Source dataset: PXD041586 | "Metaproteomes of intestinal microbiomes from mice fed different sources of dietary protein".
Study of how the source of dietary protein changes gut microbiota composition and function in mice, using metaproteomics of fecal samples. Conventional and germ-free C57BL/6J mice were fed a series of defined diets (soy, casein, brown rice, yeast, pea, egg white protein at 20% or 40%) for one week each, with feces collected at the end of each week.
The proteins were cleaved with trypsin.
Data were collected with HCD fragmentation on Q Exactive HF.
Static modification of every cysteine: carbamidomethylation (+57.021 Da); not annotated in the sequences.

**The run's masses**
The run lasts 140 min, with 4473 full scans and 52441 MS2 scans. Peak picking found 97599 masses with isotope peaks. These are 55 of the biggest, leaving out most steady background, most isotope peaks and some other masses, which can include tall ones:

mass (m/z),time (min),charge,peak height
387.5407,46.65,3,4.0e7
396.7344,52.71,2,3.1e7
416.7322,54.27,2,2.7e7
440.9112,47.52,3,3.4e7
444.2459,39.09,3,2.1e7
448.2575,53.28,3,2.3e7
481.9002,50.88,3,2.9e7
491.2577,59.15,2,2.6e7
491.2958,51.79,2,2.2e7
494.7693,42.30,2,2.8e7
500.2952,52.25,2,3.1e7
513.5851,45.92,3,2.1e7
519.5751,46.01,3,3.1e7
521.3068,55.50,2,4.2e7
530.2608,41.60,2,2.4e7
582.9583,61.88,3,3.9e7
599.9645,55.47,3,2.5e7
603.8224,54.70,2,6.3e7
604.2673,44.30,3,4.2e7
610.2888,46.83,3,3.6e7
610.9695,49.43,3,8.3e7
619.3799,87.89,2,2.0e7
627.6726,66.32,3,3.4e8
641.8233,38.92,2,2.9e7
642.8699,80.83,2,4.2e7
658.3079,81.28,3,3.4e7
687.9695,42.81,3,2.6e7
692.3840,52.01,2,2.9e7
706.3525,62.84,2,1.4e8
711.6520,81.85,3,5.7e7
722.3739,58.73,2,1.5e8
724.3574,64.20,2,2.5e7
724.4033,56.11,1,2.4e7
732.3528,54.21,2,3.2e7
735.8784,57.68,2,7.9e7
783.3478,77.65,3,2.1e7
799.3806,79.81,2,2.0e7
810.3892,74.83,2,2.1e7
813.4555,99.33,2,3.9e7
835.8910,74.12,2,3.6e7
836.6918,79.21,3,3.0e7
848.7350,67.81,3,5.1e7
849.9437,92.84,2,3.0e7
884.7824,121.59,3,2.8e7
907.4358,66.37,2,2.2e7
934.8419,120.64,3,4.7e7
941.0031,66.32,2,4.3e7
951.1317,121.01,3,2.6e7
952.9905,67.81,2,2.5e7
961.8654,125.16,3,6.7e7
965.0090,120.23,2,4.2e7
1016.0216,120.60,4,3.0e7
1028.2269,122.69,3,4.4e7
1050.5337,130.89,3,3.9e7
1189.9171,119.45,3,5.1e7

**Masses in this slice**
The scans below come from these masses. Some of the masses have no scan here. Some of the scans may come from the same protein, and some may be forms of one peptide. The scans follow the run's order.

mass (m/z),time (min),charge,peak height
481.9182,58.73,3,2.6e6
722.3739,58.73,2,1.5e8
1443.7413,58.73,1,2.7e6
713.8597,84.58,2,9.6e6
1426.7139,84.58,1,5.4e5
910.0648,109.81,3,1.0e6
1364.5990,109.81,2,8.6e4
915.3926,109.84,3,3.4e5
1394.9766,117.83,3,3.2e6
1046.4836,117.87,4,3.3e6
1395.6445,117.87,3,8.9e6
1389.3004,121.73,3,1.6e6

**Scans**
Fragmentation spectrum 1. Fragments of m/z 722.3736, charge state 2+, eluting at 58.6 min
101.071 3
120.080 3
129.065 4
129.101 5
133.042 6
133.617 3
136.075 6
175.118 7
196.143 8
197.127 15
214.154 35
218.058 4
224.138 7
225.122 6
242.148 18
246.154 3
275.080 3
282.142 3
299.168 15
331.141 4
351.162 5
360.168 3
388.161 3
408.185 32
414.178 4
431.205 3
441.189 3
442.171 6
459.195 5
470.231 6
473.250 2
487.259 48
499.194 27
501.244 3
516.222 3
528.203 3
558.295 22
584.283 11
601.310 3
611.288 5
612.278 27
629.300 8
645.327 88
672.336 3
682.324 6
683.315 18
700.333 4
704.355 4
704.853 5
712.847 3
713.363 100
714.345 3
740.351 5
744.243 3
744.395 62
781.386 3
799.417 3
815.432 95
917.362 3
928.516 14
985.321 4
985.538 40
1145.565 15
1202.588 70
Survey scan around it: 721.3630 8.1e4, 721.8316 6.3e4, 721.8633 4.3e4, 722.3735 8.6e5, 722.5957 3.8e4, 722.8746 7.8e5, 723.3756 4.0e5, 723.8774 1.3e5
Leading candidate: QLGCGLAVSAPGSAR
ID confidence: 99%
Source protein: Scavenger receptor cysteine-rich domain-containing protein DMBT1 (Dmbt1, Q60997, Mus musculus)
Peaks accounted for:
- 175.118: y1+
- 246.154: y2+
- 487.259: y5+
- 558.295: y6+
- 645.327: y7+
- 744.395: y8+
- 815.432: y9+
- 928.516: y10+
- 985.538: y11+
- 1145.565: y12+
- 1202.588: y13+
- 242.148: b2+
- 299.168: b3+
- 459.195: b4+
- 516.222: b5+
- 629.300: b6+
- 700.333: b7+
- 470.231: y5-NH3+
- 224.138: b2-H2O+
- 225.122: b2-NH3+
- 282.142: b3-NH3+
- 441.189: b4-H2O+
- 442.171: b4-NH3+
- 499.194: b5-NH3+
- 611.288: b6-H2O+
- 612.278: b6-NH3+
- 682.324: b7-H2O+
- 683.315: b7-NH3+
- 101.071: a1+
- 214.154: a2+
- 431.205: a4+
- 601.310: a6+
- 713.363: p-H2O++
- 218.058: internal-GC
- 275.080: internal-GCG
- 331.141: internal-LGC
- 388.161: internal-LGCG
- 133.042: immonium C(cam)

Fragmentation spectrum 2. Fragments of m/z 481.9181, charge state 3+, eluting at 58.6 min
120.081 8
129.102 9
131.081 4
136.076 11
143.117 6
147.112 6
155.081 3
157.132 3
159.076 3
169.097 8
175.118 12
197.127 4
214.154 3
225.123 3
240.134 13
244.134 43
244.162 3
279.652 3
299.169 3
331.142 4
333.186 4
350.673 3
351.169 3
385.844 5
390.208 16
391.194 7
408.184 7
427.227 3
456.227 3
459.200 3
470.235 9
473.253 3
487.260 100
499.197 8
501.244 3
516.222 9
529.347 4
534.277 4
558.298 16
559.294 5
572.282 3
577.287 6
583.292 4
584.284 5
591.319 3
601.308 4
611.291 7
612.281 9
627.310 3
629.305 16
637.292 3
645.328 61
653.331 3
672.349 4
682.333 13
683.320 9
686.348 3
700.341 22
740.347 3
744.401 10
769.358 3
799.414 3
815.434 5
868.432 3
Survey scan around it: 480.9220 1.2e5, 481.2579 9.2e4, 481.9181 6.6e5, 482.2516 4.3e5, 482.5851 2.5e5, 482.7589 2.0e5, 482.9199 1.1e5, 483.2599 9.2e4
Same neutral mass as scan 1, at another charge and at about the same time. Shared peaks include scan 1's b6+, b7+, y1+, y5+, y6+, y7+, y8+ and y9+.
Leading candidate: QLGCGLAVSAPGSAR
ID confidence: 99%
Source protein: Scavenger receptor cysteine-rich domain-containing protein DMBT1 (Dmbt1, Q60997, Mus musculus)
Peaks accounted for:
- 175.118: y1+
- 333.186: y3+
- 390.208: y4+
- 487.260: y5+
- 244.134: y5++
- 558.298: y6+
- 279.652: y6++
- 645.328: y7+
- 744.401: y8+
- 815.434: y9+
- 299.169: b3+
- 459.200: b4+
- 516.222: b5+
- 629.305: b6+
- 700.341: b7+
- 799.414: b8+
- 470.235: y5-NH3+
- 225.123: b2-NH3+
- 499.197: b5-NH3+
- 611.291: b6-H2O+
- 612.281: b6-NH3+
- 682.333: b7-H2O+
- 683.320: b7-NH3+
- 868.432: b9-H2O+
- 214.154: a2+
- 601.308: a6+
- 672.349: a7+
- 131.081: internal-SA-CO
- 155.081: internal-PG
- 159.076: internal-SA
- 169.097: internal-AP
- 331.142: internal-LGC

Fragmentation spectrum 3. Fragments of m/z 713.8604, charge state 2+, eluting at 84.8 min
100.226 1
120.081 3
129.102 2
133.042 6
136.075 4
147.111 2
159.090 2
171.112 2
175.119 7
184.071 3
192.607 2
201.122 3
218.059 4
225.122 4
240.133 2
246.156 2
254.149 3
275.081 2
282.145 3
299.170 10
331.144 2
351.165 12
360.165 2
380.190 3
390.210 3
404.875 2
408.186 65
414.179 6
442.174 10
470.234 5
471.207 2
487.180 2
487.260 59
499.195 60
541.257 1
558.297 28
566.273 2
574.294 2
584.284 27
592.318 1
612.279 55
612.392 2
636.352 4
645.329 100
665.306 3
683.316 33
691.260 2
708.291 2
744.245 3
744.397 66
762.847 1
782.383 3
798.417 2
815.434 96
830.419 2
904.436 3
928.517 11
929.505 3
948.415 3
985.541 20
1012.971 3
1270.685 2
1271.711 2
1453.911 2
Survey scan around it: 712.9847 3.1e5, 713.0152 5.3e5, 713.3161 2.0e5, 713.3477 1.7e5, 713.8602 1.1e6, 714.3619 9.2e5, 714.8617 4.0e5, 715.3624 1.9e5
Compared with scan 2, this peptide measures about 17.03 Da lighter. The peaks in common include that scan's y1+, y4+, y5+, y6+, y7+, y8+ and y9+. Shifted by that mass: that scan's b3+ to 282.145, b4+ to 442.174, b5+ to 499.195, b6+ to 612.279, b7+ to 683.316.
Leading candidate: [Gln->pyro-Glu]-QLGCGLAVSAPGSAR
ID confidence: 99%
Source protein: Scavenger receptor cysteine-rich domain-containing protein DMBT1 (Dmbt1, Q60997, Mus musculus)
Peaks accounted for:
- 175.119: y1+
- 246.156: y2+
- 390.210: y4+
- 487.260: y5+
- 558.297: y6+
- 645.329: y7+
- 744.397: y8+
- 815.434: y9+
- 928.517: y10+
- 985.541: y11+
- 225.122: b2+
- 282.145: b3+
- 442.174: b4+
- 499.195: b5+
- 612.279: b6+
- 683.316: b7+
- 782.383: b8+
- 470.234: y5-NH3+
- 665.306: b7-H2O+
- 254.149: a3+
- 414.179: a4+
- 584.284: a6+
- 171.112: internal-LG
- 218.059: internal-GC
- 275.081: internal-GCG
- 331.144: internal-LGC
- 133.042: immonium C(cam)

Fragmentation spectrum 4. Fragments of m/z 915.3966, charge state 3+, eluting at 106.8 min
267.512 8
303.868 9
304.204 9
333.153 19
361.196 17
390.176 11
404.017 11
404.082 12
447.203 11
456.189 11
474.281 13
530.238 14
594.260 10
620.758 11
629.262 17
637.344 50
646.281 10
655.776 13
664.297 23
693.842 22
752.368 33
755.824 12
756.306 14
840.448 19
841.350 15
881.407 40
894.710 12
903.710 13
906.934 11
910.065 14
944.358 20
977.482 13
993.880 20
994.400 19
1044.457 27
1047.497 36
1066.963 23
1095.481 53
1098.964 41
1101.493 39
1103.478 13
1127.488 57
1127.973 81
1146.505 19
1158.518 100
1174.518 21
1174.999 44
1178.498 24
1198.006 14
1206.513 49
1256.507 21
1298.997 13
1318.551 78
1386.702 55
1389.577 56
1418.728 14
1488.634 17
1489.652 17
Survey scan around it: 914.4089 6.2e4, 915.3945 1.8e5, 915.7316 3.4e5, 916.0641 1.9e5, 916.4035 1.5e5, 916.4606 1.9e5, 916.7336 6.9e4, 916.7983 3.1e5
Leading candidate: FGQGTGPIVM[Oxidation]DDVACGGYEDYLWR and a sodium ion in place of a proton (+21.982 Da), position not fixed by the fragments
ID confidence: 90%
Source protein: Scavenger receptor cysteine-rich domain-containing protein DMBT1 (Dmbt1, Q60997, Mus musculus)
Peaks accounted for:
- 361.196: y2+
- 474.281: y3+
- 637.344: y4+
- 752.368: y5+
- 881.407: y6+
- 1044.457: y7+
- 1101.493: y8+
- 1158.518: y9+
- 1318.551: y10+
- 1389.577: y11+
- 1488.634: y12+
- 944.358: y15++
- 993.880: y16++
- 1098.964: y18++
- 1127.488: y19++
- 1206.513: y21++
- 333.153: b3+
- 390.176: b4+
- 1256.507: b12+
- 1066.963: y18-CH4SO++
- 1095.481: y19-CH4SO++
- 1198.006: y21-NH3++
- 530.238: b6-H2O+

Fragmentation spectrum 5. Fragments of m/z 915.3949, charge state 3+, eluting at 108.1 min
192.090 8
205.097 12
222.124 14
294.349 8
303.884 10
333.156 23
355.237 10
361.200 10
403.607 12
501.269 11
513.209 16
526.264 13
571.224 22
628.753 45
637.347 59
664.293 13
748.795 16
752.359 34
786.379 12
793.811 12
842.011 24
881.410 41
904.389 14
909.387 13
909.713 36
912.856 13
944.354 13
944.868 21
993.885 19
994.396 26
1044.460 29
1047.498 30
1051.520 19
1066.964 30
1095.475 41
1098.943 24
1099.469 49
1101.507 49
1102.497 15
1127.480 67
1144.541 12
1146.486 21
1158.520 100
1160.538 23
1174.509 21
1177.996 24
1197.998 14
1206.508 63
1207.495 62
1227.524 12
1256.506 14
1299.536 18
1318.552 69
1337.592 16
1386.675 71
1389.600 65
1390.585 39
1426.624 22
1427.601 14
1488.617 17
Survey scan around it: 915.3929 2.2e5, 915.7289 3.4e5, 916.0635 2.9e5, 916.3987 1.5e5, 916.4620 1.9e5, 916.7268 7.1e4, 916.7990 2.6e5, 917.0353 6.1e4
The same precursor as scan 4. Recurring here: scan 4's y8+, y9+, y10+, y11+, y15++, y16++, y19++ and y21++.
Leading candidate: FGQGTGPIVM[Oxidation]DDVACGGYEDYLWR and a sodium ion in place of a proton (+21.982 Da), position not fixed by the fragments
ID confidence: 90%
Source protein: Scavenger receptor cysteine-rich domain-containing protein DMBT1 (Dmbt1, Q60997, Mus musculus)
Peaks accounted for:
- 361.200: y2+
- 637.347: y4+
- 752.359: y5+
- 881.410: y6+
- 1044.460: y7+
- 1101.507: y8+
- 1158.520: y9+
- 1318.552: y10+
- 1389.600: y11+
- 944.354: y15++
- 993.885: y16++
- 1127.480: y19++
- 1177.996: y20++
- 1206.508: y21++
- 205.097: b2+
- 333.156: b3+
- 1256.506: b12+
- 1426.624: b14+
- 1095.475: y19-CH4SO++
- 1174.509: y21-CH4SO++
- 1197.998: y21-NH3++
- 1337.592: b13-H2O+
- 909.387: p-H2O+++
- 909.713: p-NH3+++

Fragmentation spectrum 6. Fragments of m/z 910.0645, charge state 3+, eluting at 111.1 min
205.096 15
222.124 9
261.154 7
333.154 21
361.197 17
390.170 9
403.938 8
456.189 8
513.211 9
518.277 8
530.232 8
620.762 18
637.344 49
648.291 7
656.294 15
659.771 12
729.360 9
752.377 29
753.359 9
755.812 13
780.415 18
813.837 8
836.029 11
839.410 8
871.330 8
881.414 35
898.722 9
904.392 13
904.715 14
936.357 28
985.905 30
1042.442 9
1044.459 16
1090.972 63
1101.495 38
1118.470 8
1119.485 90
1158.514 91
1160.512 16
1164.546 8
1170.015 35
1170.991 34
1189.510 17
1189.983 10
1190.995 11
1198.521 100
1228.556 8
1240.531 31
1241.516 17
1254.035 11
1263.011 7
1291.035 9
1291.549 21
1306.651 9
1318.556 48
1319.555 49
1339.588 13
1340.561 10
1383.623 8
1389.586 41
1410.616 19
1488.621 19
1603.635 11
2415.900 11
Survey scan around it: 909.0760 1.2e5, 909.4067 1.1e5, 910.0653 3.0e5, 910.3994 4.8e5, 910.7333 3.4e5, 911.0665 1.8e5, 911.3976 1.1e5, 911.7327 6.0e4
Against scan 5, the neutral mass is about 15.99 Da lighter. The peaks in common include scan 5's y4+, y5+, y6+, y7+, y8+, y9+, y10+ and y11+. Shifted by that mass, divided by the ion's charge: that scan's b12+ to 1240.531, b14+ to 1410.616, y15++ to 936.357, y16++ to 985.905, y19++ to 1119.485.
Leading candidate: FGQGTGPIVMDDVACGGYEDYLWR and a sodium ion in place of a proton (+21.982 Da), position not fixed by the fragments
ID confidence: 90%
Source protein: Scavenger receptor cysteine-rich domain-containing protein DMBT1 (Dmbt1, Q60997, Mus musculus)
Peaks accounted for:
- 361.197: y2+
- 637.344: y4+
- 752.377: y5+
- 881.414: y6+
- 1044.459: y7+
- 1101.495: y8+
- 1158.514: y9+
- 1318.556: y10+
- 659.771: y10++
- 1389.586: y11+
- 936.357: y15++
- 985.905: y16++
- 1042.442: y17++
- 1090.972: y18++
- 1119.485: y19++
- 1170.015: y20++
- 1198.521: y21++
- 1291.035: y23++
- 205.096: b2+
- 333.154: b3+
- 390.170: b4+
- 1240.531: b12+
- 1339.588: b13+
- 1410.616: b14+
- 1189.510: y21-H2O++
- 1189.983: y21-NH3++
- 1254.035: y22-NH3++
- 530.232: b6-H2O+
- 904.392: p-NH3+++
- 1319.555: y10+ isotope

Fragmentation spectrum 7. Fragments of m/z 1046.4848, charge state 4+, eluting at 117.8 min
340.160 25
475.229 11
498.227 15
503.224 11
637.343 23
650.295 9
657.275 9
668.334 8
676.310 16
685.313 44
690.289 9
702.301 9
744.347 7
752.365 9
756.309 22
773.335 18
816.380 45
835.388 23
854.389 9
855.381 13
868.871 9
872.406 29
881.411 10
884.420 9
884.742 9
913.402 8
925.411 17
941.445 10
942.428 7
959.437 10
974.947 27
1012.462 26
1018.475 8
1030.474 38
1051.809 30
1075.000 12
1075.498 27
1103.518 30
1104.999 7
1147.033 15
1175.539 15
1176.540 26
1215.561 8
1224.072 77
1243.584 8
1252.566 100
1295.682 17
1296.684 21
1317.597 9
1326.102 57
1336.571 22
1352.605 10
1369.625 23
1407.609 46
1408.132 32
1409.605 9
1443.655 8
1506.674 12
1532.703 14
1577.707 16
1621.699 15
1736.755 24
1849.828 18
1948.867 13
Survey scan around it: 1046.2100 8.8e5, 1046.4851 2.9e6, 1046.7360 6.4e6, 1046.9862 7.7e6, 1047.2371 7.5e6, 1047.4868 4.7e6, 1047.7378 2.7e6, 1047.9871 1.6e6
Leading candidate: QLGCGWAVSAPGNAYFGPGSGSIVLDDVACTGHEDYLWR
ID confidence: 99%
Source protein: Scavenger receptor cysteine-rich domain-containing protein DMBT1 (Dmbt1, Q60997, Mus musculus)
Peaks accounted for:
- 637.343: y4+
- 752.365: y5+
- 881.411: y6+
- 1018.475: y7+
- 340.160: y7+++
- 1075.498: y8+
- 1176.540: y9+
- 1336.571: y10+
- 1407.609: y11+
- 1506.674: y12+
- 1621.699: y13+
- 868.871: y14++
- 1849.828: y15+
- 925.411: y15++
- 1948.867: y16+
- 974.947: y16++
- 650.295: y16+++
- 1075.000: y18++
- 1103.518: y19++
- 1147.033: y20++
- 1175.539: y21++
- 1224.072: y22++
- 816.380: y22+++
- 1252.566: y23++
- 835.388: y23+++
- 1326.102: y24++
- 884.420: y24+++
- 1051.809: y29+++
- 702.301: b6+
- 773.335: b7+
- 872.406: b8+
- 959.437: b9+
- 1030.474: b10+
- 1369.625: b14+
- 1532.703: b15+
- 1736.755: b17+
- 1215.561: y22-NH3++
- 1243.584: y23-H2O++
- 1317.597: y24-NH3++
- 756.309: b7-NH3+
- 854.389: b8-H2O+
- 855.381: b8-NH3+
- 941.445: b9-H2O+
- 942.428: b9-NH3+
- 1012.462: b10-H2O+
- 1352.605: b14-NH3+
- 503.224: internal-PGNAY

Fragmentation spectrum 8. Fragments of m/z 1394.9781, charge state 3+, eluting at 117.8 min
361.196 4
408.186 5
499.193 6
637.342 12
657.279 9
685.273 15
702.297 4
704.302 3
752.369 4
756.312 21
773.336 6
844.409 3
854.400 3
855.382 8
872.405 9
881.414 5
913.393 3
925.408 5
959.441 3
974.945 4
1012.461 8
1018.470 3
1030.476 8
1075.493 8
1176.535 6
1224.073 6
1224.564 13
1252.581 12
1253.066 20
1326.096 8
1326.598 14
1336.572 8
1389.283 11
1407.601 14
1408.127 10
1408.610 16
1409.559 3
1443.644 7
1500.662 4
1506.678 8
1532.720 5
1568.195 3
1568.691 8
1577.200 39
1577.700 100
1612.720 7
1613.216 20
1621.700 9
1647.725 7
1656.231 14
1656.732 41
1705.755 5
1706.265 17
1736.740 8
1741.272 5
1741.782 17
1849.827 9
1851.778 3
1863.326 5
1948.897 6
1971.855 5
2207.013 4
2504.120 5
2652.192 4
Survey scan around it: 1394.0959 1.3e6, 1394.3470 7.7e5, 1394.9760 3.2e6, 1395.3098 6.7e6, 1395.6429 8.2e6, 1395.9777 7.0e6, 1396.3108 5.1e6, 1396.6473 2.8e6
Same neutral mass as scan 7, in a different charge state and at about the same time. The peaks in common include that scan's y13+, y15+, y15++, y16+, y16++, y22++, y23++ and y24++.
Leading candidate: QLGCGWAVSAPGNAYFGPGSGSIVLDDVACTGHEDYLWR
ID confidence: 99%
Source protein: Scavenger receptor cysteine-rich domain-containing protein DMBT1 (Dmbt1, Q60997, Mus musculus)
Peaks accounted for:
- 361.196: y2+
- 637.342: y4+
- 752.369: y5+
- 881.414: y6+
- 1018.470: y7+
- 1075.493: y8+
- 1176.535: y9+
- 1336.572: y10+
- 1407.601: y11+
- 704.302: y11++
- 1506.678: y12+
- 1621.700: y13+
- 1736.740: y14+
- 1849.827: y15+
- 925.408: y15++
- 1948.897: y16+
- 974.945: y16++
- 1224.073: y22++
- 2504.120: y23+
- 1252.581: y23++
- 1326.096: y24++
- 1577.200: y29++
- 1612.720: y30++
- 1656.231: y31++
- 702.297: b6+
- 773.336: b7+
- 872.405: b8+
- 959.441: b9+
- 1030.476: b10+
- 1568.195: y29-H2O++
- 1568.691: y29-NH3++
- 1647.725: y31-NH3++
- 499.193: b5-NH3+
- 685.273: b6-NH3+
- 756.312: b7-NH3+
- 854.400: b8-H2O+
- 855.382: b8-NH3+
- 1012.461: b10-H2O+
- 844.409: a8+
- 1389.283: p-NH3+++
- 1326.598: y24++ isotope
- 1408.610: y11+ isotope
- 1577.700: y29++ isotope
- 1613.216: y30++ isotope
- 1656.732: y31++ isotope

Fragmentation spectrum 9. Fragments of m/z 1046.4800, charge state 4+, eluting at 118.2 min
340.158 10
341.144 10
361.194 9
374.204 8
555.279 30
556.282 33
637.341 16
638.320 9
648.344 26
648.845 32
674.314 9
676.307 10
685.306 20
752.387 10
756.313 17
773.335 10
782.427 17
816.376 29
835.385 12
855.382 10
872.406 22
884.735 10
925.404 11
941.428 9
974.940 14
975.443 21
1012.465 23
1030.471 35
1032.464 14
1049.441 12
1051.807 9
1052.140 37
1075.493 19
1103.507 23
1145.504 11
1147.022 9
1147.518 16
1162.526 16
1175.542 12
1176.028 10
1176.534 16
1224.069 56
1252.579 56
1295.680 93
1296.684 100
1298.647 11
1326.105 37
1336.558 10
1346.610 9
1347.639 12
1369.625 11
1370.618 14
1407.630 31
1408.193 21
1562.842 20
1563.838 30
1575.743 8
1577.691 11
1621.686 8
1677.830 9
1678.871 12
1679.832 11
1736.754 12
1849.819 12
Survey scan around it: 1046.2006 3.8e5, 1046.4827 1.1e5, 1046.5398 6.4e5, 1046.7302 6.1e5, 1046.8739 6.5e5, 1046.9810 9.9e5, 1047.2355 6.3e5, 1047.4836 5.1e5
Same precursor as scan 7 and at about the same time. Recurring here: that scan's y20++, y21++, y22++, y22+++, y23++, y23+++, y24++ and y29+++.
Leading candidate: QLGCGWAVSAPGNAYFGPGSGSIVLDDVACTGHEDYLWR
ID confidence: 98%
Source protein: Scavenger receptor cysteine-rich domain-containing protein DMBT1 (Dmbt1, Q60997, Mus musculus)
Peaks accounted for:
- 361.194: y2+
- 637.341: y4+
- 340.158: y7+++
- 1075.493: y8+
- 1176.534: y9+
- 1336.558: y10+
- 1407.630: y11+
- 1621.686: y13+
- 1849.819: y15+
- 925.404: y15++
- 974.940: y16++
- 1103.507: y19++
- 1147.022: y20++
- 1175.542: y21++
- 1224.069: y22++
- 816.376: y22+++
- 1252.579: y23++
- 835.385: y23+++
- 1326.105: y24++
- 1051.807: y29+++
- 773.335: b7+
- 872.406: b8+
- 1030.471: b10+
- 1369.625: b14+
- 1736.754: b17+
- 756.313: b7-NH3+
- 855.382: b8-NH3+
- 941.428: b9-H2O+
- 1012.465: b10-H2O+
- 975.443: y16++ isotope
- 1147.518: y20++ isotope
- 1370.618: b14+ isotope

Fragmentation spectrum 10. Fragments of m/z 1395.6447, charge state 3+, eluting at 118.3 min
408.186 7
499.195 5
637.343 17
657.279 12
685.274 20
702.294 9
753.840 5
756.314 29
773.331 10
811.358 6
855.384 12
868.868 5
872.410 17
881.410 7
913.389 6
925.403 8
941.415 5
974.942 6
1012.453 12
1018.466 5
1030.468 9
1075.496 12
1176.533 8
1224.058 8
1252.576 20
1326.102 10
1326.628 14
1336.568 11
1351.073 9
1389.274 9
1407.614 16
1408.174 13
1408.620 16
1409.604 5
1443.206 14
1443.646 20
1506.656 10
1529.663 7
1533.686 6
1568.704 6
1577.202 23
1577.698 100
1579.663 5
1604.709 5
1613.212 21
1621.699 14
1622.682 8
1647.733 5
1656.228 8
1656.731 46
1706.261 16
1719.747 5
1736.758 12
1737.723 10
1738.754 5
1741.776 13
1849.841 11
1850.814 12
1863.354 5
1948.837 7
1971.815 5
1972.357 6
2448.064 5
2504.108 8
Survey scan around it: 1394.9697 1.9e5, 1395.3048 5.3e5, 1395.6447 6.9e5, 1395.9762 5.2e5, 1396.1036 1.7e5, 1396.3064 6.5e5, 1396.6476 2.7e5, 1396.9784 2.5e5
Leading candidate: QLGCGWAVSAPGN[Deamidated]AYFGPGSGSIVLDDVACTGHEDYLWR isolated at M+1
ID confidence: 90%
Source protein: Scavenger receptor cysteine-rich domain-containing protein DMBT1 (Dmbt1, Q60997, Mus musculus)
Peaks accounted for:
- 637.343: y4+
- 881.410: y6+
- 1018.466: y7+
- 1075.496: y8+
- 1176.533: y9+
- 1336.568: y10+
- 1407.614: y11+
- 1506.656: y12+
- 753.840: y12++
- 1621.699: y13+
- 811.358: y13++
- 1736.758: y14+
- 868.868: y14++
- 1849.841: y15+
- 925.403: y15++
- 1948.837: y16+
- 974.942: y16++
- 1224.058: y22++
- 2504.108: y23+
- 1252.576: y23++
- 1326.102: y24++
- 1577.698: y29++
- 1613.212: y30++
- 1656.731: y31++
- 1706.261: y32++
- 1741.776: y33++
- 1863.354: y35++
- 702.294: b6+
- 773.331: b7+
- 872.410: b8+
- 1030.468: b10+
- 1533.686: b15+
- 1604.709: y13-NH3+
- 1568.704: y29-H2O++
- 1647.733: y31-H2O++
- 499.195: b5-NH3+
- 685.274: b6-NH3+
- 756.314: b7-NH3+
- 855.384: b8-NH3+
- 941.415: b9-H2O+
- 1012.453: b10-H2O+
- 1719.747: b17-H2O+
- 1389.274: p-H2O+++
- 1408.620: y11+ isotope

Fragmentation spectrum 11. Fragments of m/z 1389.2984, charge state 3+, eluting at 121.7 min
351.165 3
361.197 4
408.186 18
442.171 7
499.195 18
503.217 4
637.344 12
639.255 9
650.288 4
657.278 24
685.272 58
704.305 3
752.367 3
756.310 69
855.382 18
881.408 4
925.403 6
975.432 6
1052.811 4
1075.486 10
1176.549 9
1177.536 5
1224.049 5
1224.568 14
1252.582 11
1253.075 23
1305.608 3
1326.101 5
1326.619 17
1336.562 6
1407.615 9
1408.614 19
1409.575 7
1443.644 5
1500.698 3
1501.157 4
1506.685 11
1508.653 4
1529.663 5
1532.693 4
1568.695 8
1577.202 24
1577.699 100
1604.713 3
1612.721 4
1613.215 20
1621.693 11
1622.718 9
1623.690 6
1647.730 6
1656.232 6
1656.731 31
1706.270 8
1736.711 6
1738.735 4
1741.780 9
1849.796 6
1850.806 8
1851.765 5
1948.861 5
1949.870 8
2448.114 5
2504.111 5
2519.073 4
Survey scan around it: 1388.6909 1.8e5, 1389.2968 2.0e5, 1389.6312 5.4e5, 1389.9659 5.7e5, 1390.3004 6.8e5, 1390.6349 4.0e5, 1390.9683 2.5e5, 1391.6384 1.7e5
Against scan 9, the neutral mass is about 17.02 Da lighter. The peaks in common include scan 9's y10+, y11+, y13+, y15+, y15++, y22++, y23++ and y24++. Shifted by that mass: that scan's b7+ to 756.310, b8+ to 855.382.
Leading candidate: [Gln->pyro-Glu]-QLGCGWAVSAPGNAYFGPGSGSIVLDDVACTGHEDYLWR
ID confidence: 99%
Source protein: Scavenger receptor cysteine-rich domain-containing protein DMBT1 (Dmbt1, Q60997, Mus musculus)
Peaks accounted for:
- 361.197: y2+
- 637.344: y4+
- 752.367: y5+
- 881.408: y6+
- 1075.486: y8+
- 1176.549: y9+
- 1336.562: y10+
- 1407.615: y11+
- 704.305: y11++
- 1506.685: y12+
- 1621.693: y13+
- 1736.711: y14+
- 1849.796: y15+
- 925.403: y15++
- 1948.861: y16+
- 1224.049: y22++
- 2504.111: y23+
- 1252.582: y23++
- 1326.101: y24++
- 1577.202: y29++
- 1612.721: y30++
- 1656.232: y31++
- 442.171: b4+
- 499.195: b5+
- 685.272: b6+
- 756.310: b7+
- 855.382: b8+
- 1568.695: y29-NH3++
- 1647.730: y31-NH3++
- 657.278: a6+
- 503.217: internal-PGNAY
- 650.288: internal-PGNAYF
- 1253.075: y23++ isotope
- 1850.806: y15+ isotope
- 1949.870: y16+ isotope

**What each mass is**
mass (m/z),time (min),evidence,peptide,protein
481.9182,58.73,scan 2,QLGCGLAVSAPGSAR,Dmbt1
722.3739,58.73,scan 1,QLGCGLAVSAPGSAR,Dmbt1
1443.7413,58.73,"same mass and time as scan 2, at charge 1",QLGCGLAVSAPGSAR,Dmbt1
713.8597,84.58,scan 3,[Gln->pyro-Glu]-QLGCGLAVSAPGSAR,Dmbt1
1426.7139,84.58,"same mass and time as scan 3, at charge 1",[Gln->pyro-Glu]-QLGCGLAVSAPGSAR,Dmbt1
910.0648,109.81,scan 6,FGQGTGPIVMDDVACGGYEDYLWR with a sodium ion in place of a proton (+21.982 Da) (unlocalised),Dmbt1
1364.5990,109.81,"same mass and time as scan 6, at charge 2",FGQGTGPIVMDDVACGGYEDYLWR with a sodium ion in place of a proton (+21.982 Da); the site is not settled,Dmbt1
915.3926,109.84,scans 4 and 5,FGQGTGPIVM[Oxidation]DDVACGGYEDYLWR + a sodium ion in place of a proton (+21.982 Da) (site open),Dmbt1
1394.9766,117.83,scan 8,QLGCGWAVSAPGNAYFGPGSGSIVLDDVACTGHEDYLWR,Dmbt1
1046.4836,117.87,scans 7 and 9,QLGCGWAVSAPGNAYFGPGSGSIVLDDVACTGHEDYLWR,Dmbt1
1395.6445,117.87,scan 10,QLGCGWAVSAPGN[Deamidated]AYFGPGSGSIVLDDVACTGHEDYLWR isolated at M+1,Dmbt1
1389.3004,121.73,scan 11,[Gln->pyro-Glu]-QLGCGWAVSAPGNAYFGPGSGSIVLDDVACTGHEDYLWR,Dmbt1

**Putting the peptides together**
- Scans 1, 2, 3, 4, 5, 6, 7, 8, 9, 10 and 11: 3 peptides of Scavenger receptor cysteine-rich domain-containing protein DMBT1 (Dmbt1, Q60997, Mus musculus). These scans cover residues 364-402 and 503-541 of its 2085 residues.